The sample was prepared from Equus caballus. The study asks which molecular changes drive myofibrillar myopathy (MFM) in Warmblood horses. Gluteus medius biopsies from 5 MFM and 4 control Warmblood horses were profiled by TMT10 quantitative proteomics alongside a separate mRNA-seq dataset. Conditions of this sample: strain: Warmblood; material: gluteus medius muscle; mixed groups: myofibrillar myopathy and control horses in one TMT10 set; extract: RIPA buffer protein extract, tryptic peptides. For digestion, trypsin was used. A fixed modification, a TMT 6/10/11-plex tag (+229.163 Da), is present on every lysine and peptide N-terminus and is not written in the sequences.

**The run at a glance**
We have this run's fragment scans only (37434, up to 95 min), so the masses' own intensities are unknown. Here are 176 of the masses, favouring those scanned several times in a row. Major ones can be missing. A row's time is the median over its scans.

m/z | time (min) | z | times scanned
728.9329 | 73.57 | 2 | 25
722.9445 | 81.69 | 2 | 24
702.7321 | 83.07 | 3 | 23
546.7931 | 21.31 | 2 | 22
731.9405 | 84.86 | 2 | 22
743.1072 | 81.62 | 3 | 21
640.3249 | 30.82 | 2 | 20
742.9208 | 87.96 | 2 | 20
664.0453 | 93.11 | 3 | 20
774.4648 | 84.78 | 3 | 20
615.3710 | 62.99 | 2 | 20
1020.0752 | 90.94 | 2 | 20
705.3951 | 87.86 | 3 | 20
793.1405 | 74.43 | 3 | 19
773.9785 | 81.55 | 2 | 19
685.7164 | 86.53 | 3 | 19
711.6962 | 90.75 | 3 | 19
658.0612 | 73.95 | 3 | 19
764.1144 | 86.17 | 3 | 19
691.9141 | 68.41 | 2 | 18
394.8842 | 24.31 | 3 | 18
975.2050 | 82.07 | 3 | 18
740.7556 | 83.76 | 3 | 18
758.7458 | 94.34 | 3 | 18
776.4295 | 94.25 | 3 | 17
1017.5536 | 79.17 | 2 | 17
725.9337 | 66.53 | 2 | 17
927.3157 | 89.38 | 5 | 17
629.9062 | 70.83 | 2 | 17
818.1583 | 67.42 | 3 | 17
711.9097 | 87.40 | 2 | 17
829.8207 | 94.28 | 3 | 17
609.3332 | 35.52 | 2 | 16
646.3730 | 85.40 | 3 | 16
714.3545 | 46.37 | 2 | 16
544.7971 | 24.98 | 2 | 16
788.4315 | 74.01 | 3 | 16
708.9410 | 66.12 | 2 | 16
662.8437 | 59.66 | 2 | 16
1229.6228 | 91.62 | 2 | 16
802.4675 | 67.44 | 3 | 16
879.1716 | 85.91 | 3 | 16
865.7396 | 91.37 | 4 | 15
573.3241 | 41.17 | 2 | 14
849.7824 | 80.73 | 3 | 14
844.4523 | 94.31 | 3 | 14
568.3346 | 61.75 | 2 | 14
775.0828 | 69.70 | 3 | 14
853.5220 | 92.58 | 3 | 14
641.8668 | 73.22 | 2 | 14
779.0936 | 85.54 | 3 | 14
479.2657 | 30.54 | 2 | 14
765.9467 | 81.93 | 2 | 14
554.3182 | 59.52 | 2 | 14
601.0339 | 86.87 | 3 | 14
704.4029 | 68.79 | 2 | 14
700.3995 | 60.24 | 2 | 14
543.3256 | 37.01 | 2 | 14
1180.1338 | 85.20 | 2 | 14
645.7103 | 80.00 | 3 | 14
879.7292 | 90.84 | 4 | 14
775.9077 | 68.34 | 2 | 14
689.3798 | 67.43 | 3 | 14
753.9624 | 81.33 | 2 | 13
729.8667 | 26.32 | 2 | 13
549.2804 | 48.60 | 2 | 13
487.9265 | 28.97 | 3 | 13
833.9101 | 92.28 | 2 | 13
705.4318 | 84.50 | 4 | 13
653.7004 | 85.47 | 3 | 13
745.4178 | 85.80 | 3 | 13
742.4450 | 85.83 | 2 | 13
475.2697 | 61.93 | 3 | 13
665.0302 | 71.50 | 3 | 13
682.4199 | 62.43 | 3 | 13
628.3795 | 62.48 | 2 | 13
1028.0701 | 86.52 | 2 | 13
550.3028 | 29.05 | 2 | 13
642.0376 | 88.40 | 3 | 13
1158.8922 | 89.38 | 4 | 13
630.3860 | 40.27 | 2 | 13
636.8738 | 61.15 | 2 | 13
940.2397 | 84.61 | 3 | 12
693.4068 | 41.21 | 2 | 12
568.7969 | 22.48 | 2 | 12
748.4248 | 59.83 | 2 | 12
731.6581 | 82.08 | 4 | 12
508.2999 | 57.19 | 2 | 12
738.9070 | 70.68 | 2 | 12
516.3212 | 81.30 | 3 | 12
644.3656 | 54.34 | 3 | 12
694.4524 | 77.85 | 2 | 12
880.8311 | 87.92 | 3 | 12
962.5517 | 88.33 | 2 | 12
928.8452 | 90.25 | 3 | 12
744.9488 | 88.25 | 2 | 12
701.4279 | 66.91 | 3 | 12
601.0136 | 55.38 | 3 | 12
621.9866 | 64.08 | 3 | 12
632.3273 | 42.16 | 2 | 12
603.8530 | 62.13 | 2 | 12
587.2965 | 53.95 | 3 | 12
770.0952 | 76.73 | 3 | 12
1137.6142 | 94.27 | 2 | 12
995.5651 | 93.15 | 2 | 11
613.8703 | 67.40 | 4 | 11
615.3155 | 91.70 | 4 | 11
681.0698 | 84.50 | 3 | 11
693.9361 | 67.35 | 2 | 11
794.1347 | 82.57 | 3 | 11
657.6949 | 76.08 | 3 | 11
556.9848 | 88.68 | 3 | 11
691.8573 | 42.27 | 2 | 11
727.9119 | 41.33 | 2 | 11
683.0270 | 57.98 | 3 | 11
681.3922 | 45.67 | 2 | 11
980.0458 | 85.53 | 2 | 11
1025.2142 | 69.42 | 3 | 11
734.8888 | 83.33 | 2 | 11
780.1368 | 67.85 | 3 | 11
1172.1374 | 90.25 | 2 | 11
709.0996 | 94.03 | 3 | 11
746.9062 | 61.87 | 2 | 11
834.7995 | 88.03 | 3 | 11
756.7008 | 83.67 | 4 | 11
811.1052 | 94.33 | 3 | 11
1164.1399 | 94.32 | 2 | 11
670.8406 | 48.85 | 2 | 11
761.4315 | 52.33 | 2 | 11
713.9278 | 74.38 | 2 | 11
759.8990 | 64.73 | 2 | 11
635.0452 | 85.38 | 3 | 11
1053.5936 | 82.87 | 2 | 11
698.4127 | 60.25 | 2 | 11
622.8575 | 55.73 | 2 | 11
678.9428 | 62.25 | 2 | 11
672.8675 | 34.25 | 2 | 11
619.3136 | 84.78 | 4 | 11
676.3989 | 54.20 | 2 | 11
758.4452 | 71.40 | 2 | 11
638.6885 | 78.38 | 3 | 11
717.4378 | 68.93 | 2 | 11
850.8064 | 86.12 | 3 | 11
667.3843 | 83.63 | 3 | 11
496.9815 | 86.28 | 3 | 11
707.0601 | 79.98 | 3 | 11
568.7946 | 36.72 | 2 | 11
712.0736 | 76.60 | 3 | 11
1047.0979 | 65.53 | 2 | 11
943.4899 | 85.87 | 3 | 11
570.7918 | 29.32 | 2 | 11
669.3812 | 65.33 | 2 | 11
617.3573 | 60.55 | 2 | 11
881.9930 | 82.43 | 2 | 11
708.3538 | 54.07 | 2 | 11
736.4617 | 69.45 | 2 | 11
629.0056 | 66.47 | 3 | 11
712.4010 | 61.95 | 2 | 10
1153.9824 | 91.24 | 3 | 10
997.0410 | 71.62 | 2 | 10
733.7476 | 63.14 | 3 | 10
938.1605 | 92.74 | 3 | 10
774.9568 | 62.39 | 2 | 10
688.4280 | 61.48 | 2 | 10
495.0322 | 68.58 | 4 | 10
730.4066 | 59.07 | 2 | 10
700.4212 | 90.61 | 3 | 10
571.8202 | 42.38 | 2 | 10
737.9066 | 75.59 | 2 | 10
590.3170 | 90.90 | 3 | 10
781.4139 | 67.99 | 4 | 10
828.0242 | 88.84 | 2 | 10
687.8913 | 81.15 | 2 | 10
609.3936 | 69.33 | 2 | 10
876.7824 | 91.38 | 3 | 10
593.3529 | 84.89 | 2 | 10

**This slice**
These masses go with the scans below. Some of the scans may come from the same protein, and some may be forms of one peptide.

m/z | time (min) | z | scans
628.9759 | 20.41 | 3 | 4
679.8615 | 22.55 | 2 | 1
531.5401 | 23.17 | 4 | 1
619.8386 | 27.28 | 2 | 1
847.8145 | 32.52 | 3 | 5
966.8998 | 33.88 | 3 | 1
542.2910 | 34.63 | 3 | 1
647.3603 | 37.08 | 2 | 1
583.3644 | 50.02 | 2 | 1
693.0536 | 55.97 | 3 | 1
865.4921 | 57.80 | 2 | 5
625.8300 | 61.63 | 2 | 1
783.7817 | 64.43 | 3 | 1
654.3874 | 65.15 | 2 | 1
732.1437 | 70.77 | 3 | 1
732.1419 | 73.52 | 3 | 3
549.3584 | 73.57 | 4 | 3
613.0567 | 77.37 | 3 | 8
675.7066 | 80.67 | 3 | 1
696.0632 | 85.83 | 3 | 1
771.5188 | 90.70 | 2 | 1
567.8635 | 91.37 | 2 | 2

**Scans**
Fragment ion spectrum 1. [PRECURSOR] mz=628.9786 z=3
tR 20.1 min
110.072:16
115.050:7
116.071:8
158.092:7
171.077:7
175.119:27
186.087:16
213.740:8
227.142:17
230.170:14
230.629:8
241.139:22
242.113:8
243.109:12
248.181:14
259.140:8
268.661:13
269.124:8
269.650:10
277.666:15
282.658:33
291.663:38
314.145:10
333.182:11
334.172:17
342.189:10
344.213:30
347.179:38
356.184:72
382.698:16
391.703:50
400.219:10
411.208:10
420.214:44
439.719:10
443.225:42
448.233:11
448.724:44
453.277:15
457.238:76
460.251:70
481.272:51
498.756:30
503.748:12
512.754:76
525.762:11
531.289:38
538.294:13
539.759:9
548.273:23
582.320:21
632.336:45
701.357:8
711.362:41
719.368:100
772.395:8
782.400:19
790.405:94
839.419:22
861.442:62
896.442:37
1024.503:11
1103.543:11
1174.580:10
Putative IDs:
1. NHTEAGGQAASTAPSTR [0.99]
Source protein: Xin actin binding repeat containing 1 (XIRP1, A0A9L0S527)
Ion assignments:
719.368  y7
790.405  y8
512.754  b8++
356.184  b4++
460.251  y4
861.442  y9
481.272  b2
391.703  b5++
632.336  y6
420.214  b6++
448.724  b7++
443.225  y4-NH3
711.362  b4
531.289  y5
291.663  b3++
347.179  b4-H2O++
896.442  b7
282.658  b3-H2O++
344.213  b1
175.119  y1
548.273  b9++
839.419  b6
241.139  b2++
582.320  b3
782.400  b5
382.698  b5-H2O++
186.087  GQ internal
110.072  immonium H
453.277  a2
230.170  cleaved tag
503.748  b8-H2O++
243.109  GGQ internal
1103.543  y12
1024.503  b8
411.208  b6-H2O++
1174.580  y13
439.719  b7-H2O++
314.145  AGGQ internal
539.759  b9-NH3++
259.140  y2-NH3
772.395  y8-H2O
230.629  y4++
701.357  y7-H2O
158.092  y1-NH3
115.050  GG internal

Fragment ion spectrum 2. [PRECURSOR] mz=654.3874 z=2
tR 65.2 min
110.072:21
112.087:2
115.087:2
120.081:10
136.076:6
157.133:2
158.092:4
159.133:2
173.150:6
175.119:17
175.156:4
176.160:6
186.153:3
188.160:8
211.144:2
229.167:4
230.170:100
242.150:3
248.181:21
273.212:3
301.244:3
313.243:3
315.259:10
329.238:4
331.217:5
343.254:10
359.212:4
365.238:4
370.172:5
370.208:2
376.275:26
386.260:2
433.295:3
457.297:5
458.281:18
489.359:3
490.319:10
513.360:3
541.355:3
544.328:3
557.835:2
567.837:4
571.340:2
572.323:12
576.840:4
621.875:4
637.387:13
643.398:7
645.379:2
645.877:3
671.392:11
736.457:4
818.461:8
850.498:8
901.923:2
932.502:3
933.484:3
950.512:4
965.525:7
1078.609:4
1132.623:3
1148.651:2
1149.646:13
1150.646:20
Putative IDs:
1. LDNVFNK [0.99]
Source protein: BPI fold containing family A member 2 (BPIFA2, F7DU87)
Ion assignments:
230.170  cleaved tag
376.275  y1
458.281  b2
637.387  y3
572.323  b3
671.392  b4
343.254  b1
120.081  immonium F
490.319  y2
315.259  a1
850.498  y5
818.461  b5
965.525  y6
643.398  a4
736.457  y4
645.877  p-NH3++
544.328  a3
932.502  b6
645.379  p-H2O++

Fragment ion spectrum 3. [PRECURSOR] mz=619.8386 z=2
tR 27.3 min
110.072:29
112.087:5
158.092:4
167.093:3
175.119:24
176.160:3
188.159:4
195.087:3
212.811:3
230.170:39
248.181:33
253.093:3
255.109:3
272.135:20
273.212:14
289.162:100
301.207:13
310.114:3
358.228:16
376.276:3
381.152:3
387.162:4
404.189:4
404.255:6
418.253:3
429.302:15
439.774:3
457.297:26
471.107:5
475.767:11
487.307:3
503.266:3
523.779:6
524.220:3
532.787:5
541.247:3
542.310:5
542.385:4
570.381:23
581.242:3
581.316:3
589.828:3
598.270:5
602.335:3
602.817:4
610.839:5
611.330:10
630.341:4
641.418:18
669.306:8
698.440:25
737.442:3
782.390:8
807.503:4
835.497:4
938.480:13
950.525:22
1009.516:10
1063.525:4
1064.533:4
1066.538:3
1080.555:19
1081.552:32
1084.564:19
Putative IDs:
1. AGVLAGHDNR [0.99]
Source protein: G protein subunit beta 2 (GNB2, F6WQ61)
Ion assignments:
289.162  y2
230.170  cleaved tag
110.072  immonium H
457.297  b3
698.440  b6
175.119  y1
570.381  b4
950.525  b8
272.135  y2-NH3
641.418  b5
358.228  b2
429.302  a3
273.212  a1
301.207  b1
938.480  y9
475.767  b8++
611.330  p-NH3++
782.390  y7
669.306  y6
523.779  b9-H2O++
112.087  immonium R-NH3
598.270  y5
532.787  b9++
610.839  p-H2O++
835.497  b7
158.092  y1-NH3
404.189  y3
807.503  a7
542.385  a4
387.162  y3-NH3
418.253  b7++
381.152  AGHD internal
253.093  HD internal
195.087  GH internal
310.114  GHD internal
581.242  y5-NH3
524.220  y4-NH3
167.093  GH-CO internal
541.247  y4

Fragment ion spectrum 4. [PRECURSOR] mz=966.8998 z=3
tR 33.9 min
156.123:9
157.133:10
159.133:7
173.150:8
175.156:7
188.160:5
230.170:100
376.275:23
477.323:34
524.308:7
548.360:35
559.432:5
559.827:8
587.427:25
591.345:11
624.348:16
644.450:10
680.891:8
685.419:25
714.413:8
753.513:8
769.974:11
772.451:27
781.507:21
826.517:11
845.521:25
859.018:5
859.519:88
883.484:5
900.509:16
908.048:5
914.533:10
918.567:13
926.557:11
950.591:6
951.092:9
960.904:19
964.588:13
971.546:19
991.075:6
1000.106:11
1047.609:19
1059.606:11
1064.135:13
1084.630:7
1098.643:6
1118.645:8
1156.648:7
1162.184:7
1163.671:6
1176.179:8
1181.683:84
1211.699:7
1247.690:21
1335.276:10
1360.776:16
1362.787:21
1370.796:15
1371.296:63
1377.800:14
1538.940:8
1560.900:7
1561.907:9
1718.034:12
Putative IDs:
1. KGHHEAELKPLAQSHATK [0.99]
Source protein: Myoglobin (MB, P68082)
Ion assignments:
230.170  cleaved tag
859.519  b9++
1181.683  y9
548.360  y3
477.323  y2
772.451  y5
685.419  y4
587.427  b1
376.275  y1
1247.690  b7
781.507  b3
1047.609  b5
971.546  y7
960.904  p-H2O+++
624.348  b7++
1360.776  b8
900.509  y6
918.567  b4
964.588  b11++
1064.135  b13++
1718.034  b9
769.974  y10++
1059.606  y15++
1000.106  b12++
591.345  y9++
826.517  y11++
926.557  y13++
644.450  b2
1176.179  b15++
753.513  a3
680.891  b8++
1118.645  b6
1538.940  y10
559.827  b6++
1084.630  y8
1156.648  y17++
524.308  b5++
1211.699  b16++
1163.671  y9-H2O
991.075  y14++
1098.643  b14-H2O++
908.048  b10++
883.484  y6-NH3
559.432  a1

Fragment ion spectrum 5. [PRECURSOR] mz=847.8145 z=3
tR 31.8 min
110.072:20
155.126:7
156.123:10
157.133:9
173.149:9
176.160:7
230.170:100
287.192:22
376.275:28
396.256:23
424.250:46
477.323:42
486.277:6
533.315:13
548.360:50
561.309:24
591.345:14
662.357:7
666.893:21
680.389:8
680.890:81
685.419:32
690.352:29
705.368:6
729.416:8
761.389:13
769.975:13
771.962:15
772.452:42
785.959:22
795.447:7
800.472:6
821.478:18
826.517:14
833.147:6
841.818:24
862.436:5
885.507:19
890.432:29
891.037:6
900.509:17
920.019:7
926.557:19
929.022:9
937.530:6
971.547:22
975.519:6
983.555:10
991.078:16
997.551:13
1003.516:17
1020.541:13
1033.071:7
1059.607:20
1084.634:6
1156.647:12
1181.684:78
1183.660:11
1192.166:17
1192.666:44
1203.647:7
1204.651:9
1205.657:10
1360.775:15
Against scan 4, the neutral mass is about 357.26 Da lighter. The peaks in common include that scan's y8, y9, y9++, y10++, y11++, y13++, y14++ and y15++. Moved by the same mass: scan 4's b2 to 287.192 (b1 here), b3 to 424.250 (b2 here), b4 to 561.309 (b3 here), b5 to 690.352 (b4 here), b6 to 761.389 (b5 here).
Putative IDs:
1. GHHEAELKPLAQSHATK [0.99]
Source protein: Myoglobin (MB, P68082)
Ion assignments:
230.170  cleaved tag
680.890  b8++
1181.684  y9
548.360  y3
424.250  b2
477.323  y2
772.452  y5
685.419  y4
890.432  b6
690.352  b4
376.275  y1
561.309  b3
841.818  p-H2O+++
396.256  a2
785.959  b10++
287.192  b1
971.547  y7
110.072  immonium H
1059.607  y15++
885.507  b12++
926.557  y13++
821.478  b11++
1003.516  b7
900.509  y6
991.078  y14++
1360.775  b8
591.345  y9++
826.517  y11++
997.551  b14++
761.389  b5
533.315  a3
769.975  y10++
929.022  b13++
729.416  b9++
662.357  a4
920.019  b13-H2O++
1033.071  b15++
891.037  y12++
1084.634  y8
486.277  y7++
975.519  a7
862.436  a6

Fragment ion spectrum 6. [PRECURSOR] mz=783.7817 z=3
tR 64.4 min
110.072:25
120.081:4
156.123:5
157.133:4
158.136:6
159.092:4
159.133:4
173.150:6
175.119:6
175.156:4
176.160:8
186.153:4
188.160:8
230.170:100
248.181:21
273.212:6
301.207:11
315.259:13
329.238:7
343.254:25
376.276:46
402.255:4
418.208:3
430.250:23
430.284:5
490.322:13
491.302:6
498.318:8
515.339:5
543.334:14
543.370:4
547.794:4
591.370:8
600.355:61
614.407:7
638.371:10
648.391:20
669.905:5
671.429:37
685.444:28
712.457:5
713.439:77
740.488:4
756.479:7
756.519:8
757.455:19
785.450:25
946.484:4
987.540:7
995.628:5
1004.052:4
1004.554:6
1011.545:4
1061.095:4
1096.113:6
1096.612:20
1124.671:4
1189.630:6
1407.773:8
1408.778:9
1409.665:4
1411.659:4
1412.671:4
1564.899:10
Putative IDs:
1. LFTGHPETLEKFDK [0.99]
Source protein: Myoglobin (MB, P68082)
Ion assignments:
230.170  cleaved tag
376.276  y1
110.072  immonium H
785.450  b5
343.254  b1
648.391  b4
757.455  a5
315.259  a1
490.322  b2
1564.899  y9
638.371  y3
591.370  b3
498.318  y4++
987.540  b13++
1004.554  y13++ M+1
491.302  y2
669.905  y7++
995.628  y4
120.081  immonium F
1004.052  y13++
1124.671  y5
1011.545  b7
547.794  b8-H2O++

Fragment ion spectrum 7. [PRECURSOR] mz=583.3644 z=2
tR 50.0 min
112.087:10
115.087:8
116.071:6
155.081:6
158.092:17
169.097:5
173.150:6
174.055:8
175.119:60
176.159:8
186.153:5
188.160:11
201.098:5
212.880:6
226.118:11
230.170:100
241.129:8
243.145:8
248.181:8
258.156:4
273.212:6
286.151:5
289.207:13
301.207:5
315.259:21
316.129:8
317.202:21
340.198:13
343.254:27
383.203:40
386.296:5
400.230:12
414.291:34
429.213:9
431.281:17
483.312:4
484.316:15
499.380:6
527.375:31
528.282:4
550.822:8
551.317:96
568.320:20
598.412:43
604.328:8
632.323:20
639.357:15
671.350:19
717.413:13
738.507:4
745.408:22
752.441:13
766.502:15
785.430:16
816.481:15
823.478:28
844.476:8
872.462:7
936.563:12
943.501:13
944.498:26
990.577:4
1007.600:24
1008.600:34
Putative IDs:
1. LALAPAPGAR [0.99]
Source protein: N-acylglucosamine 2-epimerase (RENBP, F7B0V7)
Ion assignments:
230.170  cleaved tag
175.119  y1
598.412  b4
383.203  y4-NH3
414.291  b2
527.375  b3
823.478  y9
343.254  b1
315.259  a1
568.320  y6
158.092  y1-NH3
639.357  y7
766.502  b6
752.441  y8
400.230  y4
226.118  APG internal
112.087  immonium R-NH3
499.380  a3
386.296  a2
286.151  y3-NH3
738.507  a6

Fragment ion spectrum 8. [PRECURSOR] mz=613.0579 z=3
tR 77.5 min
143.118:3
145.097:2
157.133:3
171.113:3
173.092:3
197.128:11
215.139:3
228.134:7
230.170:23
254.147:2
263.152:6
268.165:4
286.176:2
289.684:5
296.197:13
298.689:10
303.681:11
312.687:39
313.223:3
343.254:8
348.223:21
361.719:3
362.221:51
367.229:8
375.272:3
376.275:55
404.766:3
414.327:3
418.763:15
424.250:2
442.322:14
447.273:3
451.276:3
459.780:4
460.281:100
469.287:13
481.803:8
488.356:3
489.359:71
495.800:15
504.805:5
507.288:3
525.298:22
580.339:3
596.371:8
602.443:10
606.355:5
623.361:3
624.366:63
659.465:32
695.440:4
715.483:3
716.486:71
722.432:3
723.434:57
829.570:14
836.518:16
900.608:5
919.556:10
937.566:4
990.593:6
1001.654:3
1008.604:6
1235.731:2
Putative IDs:
1. HGTVVLTALGGILK [0.99]
Source protein: Myoglobin (MB, P68082)
Ion assignments:
460.281  b7-H2O++
489.359  y2
716.486  y5
624.366  b4
723.434  b5
376.275  y1
362.221  b5++
312.687  b4++
659.465  y4
230.170  cleaved tag
525.298  b3
836.518  b6
418.763  b6++
495.800  b8-H2O++
829.570  y6
469.287  b7++
303.681  b4-H2O++
197.128  LT-H2O internal
919.556  b7-H2O
602.443  y3
596.371  a4
367.229  b1
228.134  LGG internal
990.593  b8-H2O
1008.604  b8
263.152  b3++
504.805  b8++
900.608  y7
606.355  b4-H2O
695.440  a5
937.566  b7
268.165  LTA-H2O internal
143.118  LG-CO internal
215.139  LT internal
507.288  b3-H2O
173.092  TA internal
171.113  LG internal
1001.654  y8
1235.731  b11
286.176  LTA internal
424.250  b2
145.097  TA-CO internal
254.147  b3-H2O++

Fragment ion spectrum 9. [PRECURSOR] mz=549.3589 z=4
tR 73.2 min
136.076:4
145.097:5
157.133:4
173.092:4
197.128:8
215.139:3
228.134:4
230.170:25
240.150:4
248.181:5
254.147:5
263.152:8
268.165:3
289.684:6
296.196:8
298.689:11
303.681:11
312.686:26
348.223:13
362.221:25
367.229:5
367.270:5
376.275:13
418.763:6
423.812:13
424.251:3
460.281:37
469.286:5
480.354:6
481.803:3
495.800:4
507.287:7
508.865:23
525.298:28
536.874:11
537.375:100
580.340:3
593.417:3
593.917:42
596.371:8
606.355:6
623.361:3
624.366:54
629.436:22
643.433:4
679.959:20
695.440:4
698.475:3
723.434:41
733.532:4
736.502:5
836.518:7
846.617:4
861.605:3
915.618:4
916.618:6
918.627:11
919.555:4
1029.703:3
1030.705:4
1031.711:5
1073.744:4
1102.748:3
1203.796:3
Relative to scan 8, this peptide measures about 357.25 Da heavier. The peaks in common include scan 8's b4, b4++, b5, b5++, b6, b6++, b7++ and y1. Shifted by that mass: that scan's y2 to 846.617 (y3 here), y5 to 1073.744 (y6 here).
Putative IDs:
1. HGTVVLTALGGILKK [0.99]
Source protein: Myoglobin (MB, P68082)
Ion assignments:
537.375  y6++
624.366  b4
593.917  y7++
723.434  b5
460.281  b7-H2O++
525.298  b3
312.686  b4++
362.221  b5++
230.170  cleaved tag
508.865  y5++
629.436  y8++
679.959  y9++
376.275  y1
423.812  y3++
303.681  b4-H2O++
197.128  LT-H2O internal
263.152  b3++
596.371  a4
507.287  b3-H2O
836.518  b6
606.355  b4-H2O
480.354  y4++
418.763  b6++
736.502  y10++
367.229  b1
367.270  y2++
145.097  TA-CO internal
469.286  b7++
254.147  b3-H2O++
695.440  a5
173.092  TA internal
495.800  b8-H2O++
228.134  LGG internal
1073.744  y6
846.617  y3
733.532  y2
919.555  b7-H2O
424.251  b2
215.139  LT internal

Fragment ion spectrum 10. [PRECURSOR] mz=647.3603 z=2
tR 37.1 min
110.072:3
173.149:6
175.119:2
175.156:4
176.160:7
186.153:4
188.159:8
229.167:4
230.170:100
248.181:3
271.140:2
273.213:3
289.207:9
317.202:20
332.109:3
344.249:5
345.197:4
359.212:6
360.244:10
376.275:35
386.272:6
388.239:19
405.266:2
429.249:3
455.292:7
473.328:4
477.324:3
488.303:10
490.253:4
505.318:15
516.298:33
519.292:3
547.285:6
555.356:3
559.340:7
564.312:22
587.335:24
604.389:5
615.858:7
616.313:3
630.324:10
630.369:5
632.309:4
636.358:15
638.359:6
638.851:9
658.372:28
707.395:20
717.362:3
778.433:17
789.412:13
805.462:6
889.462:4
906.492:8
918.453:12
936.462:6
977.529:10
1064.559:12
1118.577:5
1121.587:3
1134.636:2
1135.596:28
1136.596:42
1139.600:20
Putative IDs:
1. SAQAAMEK [0.99]
Source protein: Delta(3,5)-Delta(2,4)-dienoyl-CoA isomerase, mitochondrial (ECH1, F6S8M6)
Ion assignments:
230.170  cleaved tag
376.275  y1
516.298  b3
658.372  b5
587.335  b4
317.202  b1
707.395  y4
388.239  b2
778.433  y5
505.318  y2
636.358  y3
789.412  b6
918.453  b7
488.303  a3
360.244  a2
977.529  y7
289.207  a1
638.851  p-NH3++
906.492  y6
559.340  a4
638.359  p-H2O++
630.369  a5
345.197  y4-H2O++
889.462  y6-NH3
271.140  AQA internal

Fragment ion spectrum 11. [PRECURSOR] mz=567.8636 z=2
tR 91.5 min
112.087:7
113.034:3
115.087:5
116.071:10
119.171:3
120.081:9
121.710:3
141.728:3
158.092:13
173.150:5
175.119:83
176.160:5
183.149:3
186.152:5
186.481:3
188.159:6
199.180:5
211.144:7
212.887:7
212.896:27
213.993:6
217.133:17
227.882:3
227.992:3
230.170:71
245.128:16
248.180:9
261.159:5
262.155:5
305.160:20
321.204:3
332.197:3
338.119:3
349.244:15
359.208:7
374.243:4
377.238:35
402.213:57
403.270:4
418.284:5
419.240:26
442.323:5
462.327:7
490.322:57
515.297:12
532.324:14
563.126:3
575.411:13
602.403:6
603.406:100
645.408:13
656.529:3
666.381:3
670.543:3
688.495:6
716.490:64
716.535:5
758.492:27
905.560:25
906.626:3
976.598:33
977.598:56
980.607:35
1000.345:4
Putative IDs:
1. FLLLPFR [0.99]
Source protein: N-acylglucosamine 2-epimerase (RENBP, F7B0V7)
Ion assignments:
603.406  b3
175.119  y1
230.170  cleaved tag
716.490  b4
402.213  y3-NH3
490.322  b2
377.238  b1
758.492  y6
419.240  y3
305.160  y2-NH3
217.133  PF-CO internal
245.128  PF internal
349.244  a1
532.324  y4
158.092  y1-NH3
575.411  a3
645.408  y5
515.297  y4-NH3
120.081  immonium F
112.087  immonium R-NH3
211.144  LP internal
462.327  a2
688.495  a4
183.149  LP-CO internal

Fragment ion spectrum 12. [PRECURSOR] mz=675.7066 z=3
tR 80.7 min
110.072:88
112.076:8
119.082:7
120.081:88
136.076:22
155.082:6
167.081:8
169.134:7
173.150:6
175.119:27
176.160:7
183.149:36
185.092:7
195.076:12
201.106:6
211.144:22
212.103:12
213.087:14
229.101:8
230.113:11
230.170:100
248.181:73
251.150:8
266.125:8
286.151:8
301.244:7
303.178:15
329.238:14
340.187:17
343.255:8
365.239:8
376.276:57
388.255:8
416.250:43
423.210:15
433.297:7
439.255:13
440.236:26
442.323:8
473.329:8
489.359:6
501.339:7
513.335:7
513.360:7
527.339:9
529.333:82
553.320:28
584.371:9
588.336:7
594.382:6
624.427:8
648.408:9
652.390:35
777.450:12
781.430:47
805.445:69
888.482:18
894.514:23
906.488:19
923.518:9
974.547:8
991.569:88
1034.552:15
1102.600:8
Putative IDs:
1. WLFETQPLEVIHQR [0.99]
Source protein: Xin actin binding repeat containing 1 (XIRP1, A0A9L0S527)
Ion assignments:
230.170  cleaved tag
110.072  immonium H
120.081  immonium F
991.569  y8
529.333  b2
805.445  b4
781.430  y6
416.250  b1
183.149  PL-CO internal
652.390  y5
553.320  y4
175.119  y1
440.236  y3
894.514  y7
211.144  PL internal
906.488  b5
888.482  b5-H2O
340.187  PLE internal
303.178  y2
423.210  y3-NH3
1034.552  b6
439.255  PLEV internal
777.450  a4
212.103  TQ-H2O internal
230.113  TQ internal
648.408  a3
266.125  HQ internal
1102.600  y9-NH3
251.150  IH internal
286.151  y2-NH3
388.255  a1
974.547  y8-NH3
501.339  a2

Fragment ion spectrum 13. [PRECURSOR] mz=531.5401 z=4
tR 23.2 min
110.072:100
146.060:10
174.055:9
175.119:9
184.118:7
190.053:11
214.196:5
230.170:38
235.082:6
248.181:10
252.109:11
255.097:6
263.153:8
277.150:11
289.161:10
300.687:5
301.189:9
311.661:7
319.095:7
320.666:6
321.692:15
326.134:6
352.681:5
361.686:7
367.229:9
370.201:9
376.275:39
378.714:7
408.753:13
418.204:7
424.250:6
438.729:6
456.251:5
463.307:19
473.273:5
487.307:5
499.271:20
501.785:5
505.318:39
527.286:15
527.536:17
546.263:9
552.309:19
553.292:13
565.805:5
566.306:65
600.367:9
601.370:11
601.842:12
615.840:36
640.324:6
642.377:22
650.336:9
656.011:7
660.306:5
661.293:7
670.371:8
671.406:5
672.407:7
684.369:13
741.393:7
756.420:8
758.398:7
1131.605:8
Putative IDs:
1. NKDEGEVHNHEK [0.99]
Source protein: Calcium uptake protein 1, mitochondrial (MICU1, A0A9L0SP74)
Ion assignments:
110.072  immonium H
566.306  b6++
505.318  y2
376.275  y1
230.170  cleaved tag
615.840  b7++
642.377  y3
527.536  p-NH3++++ M+1
527.286  p-NH3++++
321.692  y3++
684.369  b8++
408.753  b3++
252.109  HN internal
370.201  y4-NH3++
1131.605  b6
756.420  y4
741.393  b9++
378.714  y4++
438.729  y5-NH3++
501.785  b5++
487.307  y2-H2O
473.273  b4++

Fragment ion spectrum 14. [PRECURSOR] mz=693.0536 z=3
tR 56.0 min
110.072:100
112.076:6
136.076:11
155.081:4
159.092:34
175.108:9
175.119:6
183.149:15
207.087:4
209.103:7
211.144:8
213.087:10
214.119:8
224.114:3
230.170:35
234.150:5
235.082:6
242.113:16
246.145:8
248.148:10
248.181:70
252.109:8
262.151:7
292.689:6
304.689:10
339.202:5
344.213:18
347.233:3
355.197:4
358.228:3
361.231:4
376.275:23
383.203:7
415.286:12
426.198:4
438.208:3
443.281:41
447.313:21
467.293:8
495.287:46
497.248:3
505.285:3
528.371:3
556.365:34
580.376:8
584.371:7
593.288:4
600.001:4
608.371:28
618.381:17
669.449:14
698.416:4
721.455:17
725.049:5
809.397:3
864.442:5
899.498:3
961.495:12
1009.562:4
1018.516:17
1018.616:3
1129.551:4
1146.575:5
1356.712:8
Putative IDs:
1. AGHIIPLQGPGLTTTESR [0.99]
Source protein: Lysosomal alpha-glucosidase (GAA, F6W5W1)
Ion assignments:
110.072  immonium H
495.287  b3
230.170  cleaved tag
608.371  b4
1018.516  y10
721.455  b5
961.495  y9
248.148  b3++
304.689  b4++
1356.712  y13
467.293  a3
580.376  a4
262.151  y2
175.119  y1
1146.575  y11
864.442  y8
339.202  PLQ internal
1129.551  y11-NH3
361.231  b5++
593.288  y5
358.228  b2
899.498  b16-H2O++

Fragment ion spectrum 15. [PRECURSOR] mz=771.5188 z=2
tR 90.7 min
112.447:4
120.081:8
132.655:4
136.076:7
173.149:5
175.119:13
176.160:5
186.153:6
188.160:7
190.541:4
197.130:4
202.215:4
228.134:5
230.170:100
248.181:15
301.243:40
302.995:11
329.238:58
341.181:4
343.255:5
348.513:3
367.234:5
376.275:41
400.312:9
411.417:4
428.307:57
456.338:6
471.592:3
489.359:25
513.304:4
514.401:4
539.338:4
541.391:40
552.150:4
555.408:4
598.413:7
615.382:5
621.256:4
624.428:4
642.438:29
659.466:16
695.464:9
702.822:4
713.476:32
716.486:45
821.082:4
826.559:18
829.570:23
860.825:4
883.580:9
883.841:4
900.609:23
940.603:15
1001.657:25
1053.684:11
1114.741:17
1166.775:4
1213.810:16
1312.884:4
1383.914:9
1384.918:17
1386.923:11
Relative to scan 8, the neutral mass is about 295.13 Da lighter. Shared peaks include scan 8's y1, y2, y4, y5, y6, y7 and y8. Shifted by that mass: that scan's b4 to 329.238 (b1 here), b5 to 428.307 (b2 here), b6 to 541.391 (b3 here), b7 to 642.438 (b4 here), b8 to 713.476 (b5 here).
Putative IDs:
1. VVLTALGGILK [0.99]
Source protein: Myoglobin (MB, P68082)
Ion assignments:
230.170  cleaved tag
329.238  b1
428.307  b2
716.486  y5
376.275  y1
541.391  b3
301.243  a1
713.476  b5
642.438  b4
1001.657  y8
489.359  y2
829.570  y6
900.609  y7
826.559  b6
1114.741  y9
659.466  y4
1213.810  y10
940.603  b8
1053.684  b9
883.580  b7
400.312  a2
695.464  b5-H2O
228.134  LGG internal
1166.775  b10
624.428  b4-H2O

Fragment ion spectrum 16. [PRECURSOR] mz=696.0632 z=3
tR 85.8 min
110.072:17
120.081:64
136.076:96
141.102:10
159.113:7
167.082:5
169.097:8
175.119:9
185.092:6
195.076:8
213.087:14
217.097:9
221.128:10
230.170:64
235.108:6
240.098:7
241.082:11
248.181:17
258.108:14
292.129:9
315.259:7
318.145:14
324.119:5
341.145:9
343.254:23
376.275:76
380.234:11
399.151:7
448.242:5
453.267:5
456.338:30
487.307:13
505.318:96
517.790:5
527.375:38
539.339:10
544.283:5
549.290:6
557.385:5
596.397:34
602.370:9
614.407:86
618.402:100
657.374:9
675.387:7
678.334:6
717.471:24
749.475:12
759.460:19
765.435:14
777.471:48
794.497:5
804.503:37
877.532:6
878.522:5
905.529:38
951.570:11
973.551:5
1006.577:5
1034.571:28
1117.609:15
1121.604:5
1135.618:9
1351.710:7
Putative IDs:
1. LIASYQETFSVIEK [0.99]
Source protein: Delta(3,5)-Delta(2,4)-dienoyl-CoA isomerase, mitochondrial (ECH1, F6S8M6)
Ion assignments:
618.402  y3
505.318  y2
136.076  immonium Y
614.407  b4
376.275  y1
120.081  immonium F
230.170  cleaved tag
777.471  b5
905.529  b6
527.375  b3
804.503  y5
596.397  b4-H2O
456.338  b2
1034.571  b7
717.471  y4
343.254  b1
759.460  b5-H2O
1117.609  b8-H2O
258.108  QE internal
487.307  y2-H2O
749.475  a5
951.570  y6
292.129  YQ internal
1135.618  b8
217.097  FS-H2O internal
240.098  QE-H2O internal
1351.710  b10-H2O
315.259  a1
235.108  FS internal
877.532  a6
544.283  y12+++
Apparently also in the isolation window: ITSAYLQDIENAYK (3+, m/z 696.38): y2 539.339, b4 602.370, b5 765.435, b6 878.522, b7 1006.577, b8 1121.604

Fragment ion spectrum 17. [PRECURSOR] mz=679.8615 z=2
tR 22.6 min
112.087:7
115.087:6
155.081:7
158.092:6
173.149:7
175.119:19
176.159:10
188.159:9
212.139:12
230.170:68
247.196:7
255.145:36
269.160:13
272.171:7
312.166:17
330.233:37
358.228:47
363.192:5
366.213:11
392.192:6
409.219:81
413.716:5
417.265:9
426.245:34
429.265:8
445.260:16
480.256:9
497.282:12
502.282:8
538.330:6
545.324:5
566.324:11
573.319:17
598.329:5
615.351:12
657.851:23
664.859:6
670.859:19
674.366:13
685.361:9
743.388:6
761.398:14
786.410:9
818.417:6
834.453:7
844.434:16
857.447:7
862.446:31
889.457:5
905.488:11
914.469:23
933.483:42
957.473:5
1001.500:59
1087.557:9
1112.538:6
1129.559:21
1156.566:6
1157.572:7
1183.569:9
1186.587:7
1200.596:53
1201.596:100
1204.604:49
Putative IDs:
1. QSGATSTAPGPR [0.99]
Source protein: Xin actin binding repeat containing 1 (XIRP1, A0A9L0S527)
Ion assignments:
409.219  y4-NH3
230.170  cleaved tag
1001.500  y11
358.228  b1
933.483  b8
330.233  a1
255.145  y2-NH3
426.245  y4
862.446  b7
914.469  y10
175.119  y1
670.859  p-H2O++
573.319  b4
312.166  y3-NH3
844.434  b7-H2O
445.260  b2
761.398  b6
674.366  b5
497.282  y5
905.488  a8
786.410  y8
1087.557  b10
685.361  y7
480.256  y5-NH3
417.265  a2
502.282  b3
272.171  y2
834.453  a7
857.447  y9
112.087  immonium R-NH3
155.081  PG internal
743.388  b6-H2O
158.092  y1-NH3
598.329  y6
545.324  a4

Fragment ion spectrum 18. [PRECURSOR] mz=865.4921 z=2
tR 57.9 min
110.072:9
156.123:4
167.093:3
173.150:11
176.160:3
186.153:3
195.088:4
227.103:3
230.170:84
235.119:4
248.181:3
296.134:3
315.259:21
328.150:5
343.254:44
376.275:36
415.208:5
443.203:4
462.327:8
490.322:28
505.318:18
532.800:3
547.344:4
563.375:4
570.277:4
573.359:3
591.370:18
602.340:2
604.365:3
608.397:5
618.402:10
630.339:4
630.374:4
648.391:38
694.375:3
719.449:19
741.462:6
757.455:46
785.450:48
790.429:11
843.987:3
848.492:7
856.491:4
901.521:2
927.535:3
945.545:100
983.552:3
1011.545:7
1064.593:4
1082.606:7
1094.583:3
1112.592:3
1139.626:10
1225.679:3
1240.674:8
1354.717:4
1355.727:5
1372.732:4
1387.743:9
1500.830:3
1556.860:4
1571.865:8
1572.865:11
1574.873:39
Against scan 6, the neutral mass is about 619.35 Da lighter. Shared peaks include scan 6's b1, b2, b3, b4, b5, b7 and y1. Moved by the same mass, divided by the ion's charge: scan 6's y5 to 505.318 (y2 here), y9 to 945.545 (y6 here), y13++ to 694.375 (y10++ here).
Putative IDs:
1. LFTGHPETLEK [0.99]
Source protein: Myoglobin (MB, P68082)
Ion assignments:
945.545  y6
230.170  cleaved tag
785.450  b5
757.455  a5
343.254  b1
648.391  b4
376.275  y1
490.322  b2
315.259  a1
719.449  y4
591.370  b3
505.318  y2
1139.626  y8
618.402  y3
110.072  immonium H
1387.743  y10
1240.674  y9
462.327  a2
1011.545  b7
848.492  y5
1082.606  y7
328.150  PET internal
1355.727  b10 M+1
443.203  FTGH internal
1354.717  b10
856.491  p-H2O++
563.375  a3
570.277  PETLE internal
195.088  GH internal
235.119  HP internal
1064.593  y7-H2O
227.103  PE internal
1225.679  b9
167.093  GH-CO internal
296.134  TGH internal
532.800  y7-H2O++
927.535  y6-H2O
573.359  b3-H2O
1112.592  b8
1094.583  b8-H2O
983.552  a7
694.375  y10++

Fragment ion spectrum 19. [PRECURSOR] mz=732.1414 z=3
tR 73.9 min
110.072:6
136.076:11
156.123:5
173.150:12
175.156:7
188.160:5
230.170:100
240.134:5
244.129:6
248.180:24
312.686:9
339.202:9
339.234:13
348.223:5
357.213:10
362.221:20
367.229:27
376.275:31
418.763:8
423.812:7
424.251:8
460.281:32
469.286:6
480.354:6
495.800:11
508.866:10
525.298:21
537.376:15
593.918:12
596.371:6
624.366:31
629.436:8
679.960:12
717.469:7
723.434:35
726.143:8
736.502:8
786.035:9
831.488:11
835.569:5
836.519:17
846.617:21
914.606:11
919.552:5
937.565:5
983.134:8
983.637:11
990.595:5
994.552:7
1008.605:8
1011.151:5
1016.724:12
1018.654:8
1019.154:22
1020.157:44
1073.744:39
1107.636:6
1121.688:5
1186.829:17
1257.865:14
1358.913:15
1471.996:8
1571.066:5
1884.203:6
Same neutral mass as scan 9, at another charge. The peaks in common include that scan's y4++, y5++, y6, y6++, y7++, y8++, y9++ and y10++.
Putative IDs:
1. HGTVVLTALGGILKK [0.99]
Source protein: Myoglobin (MB, P68082)
Ion assignments:
230.170  cleaved tag
1073.744  y6
723.434  b5
460.281  b7-H2O++
376.275  y1
624.366  b4
367.229  b1
525.298  b3
846.617  y3
362.221  b5++
1186.829  y7
836.519  b6
537.376  y6++
1358.913  y9
1257.865  y8
339.234  a1
679.960  y9++
1016.724  y5
593.918  y7++
495.800  b8-H2O++
914.606  y14++
357.213  GTVV internal
508.866  y5++
786.035  y11++
312.686  b4++
629.436  y8++
736.502  y10++
1471.996  y10
1008.605  b8
726.143  p-H2O+++
418.763  b6++
424.251  b2
423.812  y3++
469.286  b7++
596.371  a4
480.354  y4++
110.072  immonium H
1121.688  b9
990.595  b8-H2O
919.552  b7-H2O
937.565  b7
1571.066  y11
835.569  y12++

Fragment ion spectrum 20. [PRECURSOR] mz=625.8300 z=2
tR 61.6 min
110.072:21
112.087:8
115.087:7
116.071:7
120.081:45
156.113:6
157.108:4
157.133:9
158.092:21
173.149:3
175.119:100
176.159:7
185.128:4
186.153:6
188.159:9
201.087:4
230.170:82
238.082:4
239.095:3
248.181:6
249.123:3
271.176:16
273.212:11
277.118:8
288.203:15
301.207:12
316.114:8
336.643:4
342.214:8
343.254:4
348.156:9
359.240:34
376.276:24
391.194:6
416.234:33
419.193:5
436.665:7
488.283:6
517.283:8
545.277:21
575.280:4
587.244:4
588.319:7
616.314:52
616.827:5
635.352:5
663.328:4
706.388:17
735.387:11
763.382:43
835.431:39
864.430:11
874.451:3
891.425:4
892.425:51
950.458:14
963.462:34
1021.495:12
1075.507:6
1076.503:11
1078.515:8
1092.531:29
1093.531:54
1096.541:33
Putative IDs:
1. M(+15.99)SELEQLR [0.99]
Source protein: G protein subunit beta 2 (GNB2, F6WQ61)
Ion assignments:
175.119  y1
230.170  cleaved tag
835.431  b5
963.462  b6
158.092  y1-NH3
706.388  b4
271.176  y2-NH3
288.203  y2
112.087  immonium R-NH3
616.827  p-H2O++
575.280  b3-H2O
157.108  y1-H2O
874.451  y7

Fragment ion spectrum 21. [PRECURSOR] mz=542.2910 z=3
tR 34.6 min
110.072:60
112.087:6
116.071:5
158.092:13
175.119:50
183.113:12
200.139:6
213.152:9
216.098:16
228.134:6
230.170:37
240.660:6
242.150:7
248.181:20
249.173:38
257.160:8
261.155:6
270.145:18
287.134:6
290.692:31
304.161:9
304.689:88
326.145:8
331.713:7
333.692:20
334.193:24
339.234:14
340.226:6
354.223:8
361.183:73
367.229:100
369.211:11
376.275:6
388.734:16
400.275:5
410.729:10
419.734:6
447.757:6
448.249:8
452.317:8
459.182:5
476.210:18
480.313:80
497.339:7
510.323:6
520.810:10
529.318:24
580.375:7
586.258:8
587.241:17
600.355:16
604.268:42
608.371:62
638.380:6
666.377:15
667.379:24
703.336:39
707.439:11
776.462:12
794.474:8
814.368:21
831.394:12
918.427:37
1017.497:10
Putative IDs:
1. HLQVSQVQDGER [0.99]
Source protein: Xin actin binding repeat containing 1 (XIRP1, A0A9L0S527)
Ion assignments:
367.229  b1
304.689  b3++
480.313  b2
361.183  y3
608.371  b3
110.072  immonium H
175.119  y1
604.268  y5
703.336  y6
230.170  cleaved tag
918.427  y8
814.368  y7-NH3
476.210  y4
587.241  y5-NH3
388.734  b5-H2O++
216.098  SQ internal
339.234  a1
158.092  y1-NH3
776.462  b5-H2O
831.394  y7
707.439  b4
1017.497  y9
304.161  y2
452.317  a2
586.258  y5-H2O
354.223  b4++
794.474  b5
242.150  LQ internal
580.375  a3
228.134  QV internal
200.139  QV-CO internal
112.087  immonium R-NH3
287.134  y2-NH3
240.660  b2++
459.182  y4-NH3

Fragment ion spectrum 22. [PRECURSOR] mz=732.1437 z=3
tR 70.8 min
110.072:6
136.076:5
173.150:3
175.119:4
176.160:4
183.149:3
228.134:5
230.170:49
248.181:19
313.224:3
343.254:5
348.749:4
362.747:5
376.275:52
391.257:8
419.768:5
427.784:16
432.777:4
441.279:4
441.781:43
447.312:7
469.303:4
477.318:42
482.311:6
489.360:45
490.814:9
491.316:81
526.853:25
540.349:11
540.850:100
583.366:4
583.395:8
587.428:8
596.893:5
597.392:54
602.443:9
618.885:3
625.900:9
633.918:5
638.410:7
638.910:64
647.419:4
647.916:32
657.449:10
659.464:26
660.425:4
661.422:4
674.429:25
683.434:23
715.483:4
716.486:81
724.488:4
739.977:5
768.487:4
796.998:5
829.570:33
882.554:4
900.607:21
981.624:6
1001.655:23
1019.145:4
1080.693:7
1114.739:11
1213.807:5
Compared with scan 8, this peptide measures about 357.26 Da heavier. Recurring here: scan 8's y1, y2, y3, y4, y5, y6, y7 and y8. Shifted by that mass, divided by the ion's charge: scan 8's b1 to 724.488 (b2 here), b3 to 882.554 (b4 here), b3++ to 441.781 (b4++ here), b4 to 981.624 (b5 here), b4++ to 491.316 (b5++ here).
Putative IDs:
1. KHGTVVLTALGGILK [0.99]
Source protein: Myoglobin (MB, P68082)
Ion assignments:
540.850  b6++
491.316  b5++
716.486  y5
638.910  b8-H2O++
597.392  b7++
376.275  y1
230.170  cleaved tag
489.360  y2
441.781  b4++
829.570  y6
647.916  b8++
659.464  y4
674.429  b9-H2O++
683.434  b9++
1001.655  y8
900.607  y7
1114.739  y9
602.443  y3
587.428  b1
391.257  b3++
1080.693  b6
981.624  b5
482.311  b5-H2O++
110.072  immonium H
362.747  b2++
796.998  b12++
739.977  b10++
1213.807  y10
228.134  LGG internal
768.487  b11++
432.777  b4-H2O++
882.554  b4
724.488  b2

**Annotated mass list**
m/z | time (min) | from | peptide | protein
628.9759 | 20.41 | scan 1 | NHTEAGGQAASTAPSTR | XIRP1
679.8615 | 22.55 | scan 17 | QSGATSTAPGPR | XIRP1
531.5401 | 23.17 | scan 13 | NKDEGEVHNHEK | MICU1
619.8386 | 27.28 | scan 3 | AGVLAGHDNR | GNB2
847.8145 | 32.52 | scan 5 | GHHEAELKPLAQSHATK | MB
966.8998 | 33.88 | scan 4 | KGHHEAELKPLAQSHATK | MB
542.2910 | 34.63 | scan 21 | HLQVSQVQDGER | XIRP1
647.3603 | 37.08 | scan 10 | SAQAAMEK | ECH1
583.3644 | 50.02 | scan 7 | LALAPAPGAR | RENBP
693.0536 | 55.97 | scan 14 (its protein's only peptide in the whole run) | AGHIIPLQGPGLTTTESR | GAA (rests on one peptide)
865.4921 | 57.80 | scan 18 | LFTGHPETLEK | MB
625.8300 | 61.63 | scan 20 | M(+15.99)SELEQLR | GNB2
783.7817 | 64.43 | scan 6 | LFTGHPETLEKFDK | MB
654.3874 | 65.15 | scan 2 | LDNVFNK | BPIFA2
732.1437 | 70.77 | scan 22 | KHGTVVLTALGGILK | MB
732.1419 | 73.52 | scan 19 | HGTVVLTALGGILKK | MB
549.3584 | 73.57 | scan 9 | HGTVVLTALGGILKK | MB
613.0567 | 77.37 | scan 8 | HGTVVLTALGGILK | MB
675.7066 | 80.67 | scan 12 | WLFETQPLEVIHQR | XIRP1
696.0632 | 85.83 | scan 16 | LIASYQETFSVIEK | ECH1
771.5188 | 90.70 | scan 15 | VVLTALGGILK | MB
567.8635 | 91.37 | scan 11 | FLLLPFR | RENBP

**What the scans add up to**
- Scans 1, 12, 17 and 21: 4 peptides of Xin actin binding repeat containing 1 (XIRP1, A0A9L0S527). These scans cover residues 556-569, 649-660, 1029-1040 and 1626-1642 of its 1843 residues.
- Scans 3 and 20: 2 peptides of G protein subunit beta 2 (GNB2, F6WQ61). These scans cover residues 1-8 and 305-314 of its 350 residues.
- Scans 4, 5, 6, 8, 9, 15, 18, 19 and 22: 8 peptides of Myoglobin (MB, P68082). These scans cover residues 33-46 and 64-97 of its 154 residues.
- Scans 7 and 11: 2 peptides of N-acylglucosamine 2-epimerase (RENBP, F7B0V7). These scans cover residues 286-292 and 411-420 of its 432 residues.
- Scans 10 and 16: 2 peptides of Delta(3,5)-Delta(2,4)-dienoyl-CoA isomerase, mitochondrial (ECH1, F6S8M6). These scans cover residues 102-115 and 267-274 of its 285 residues.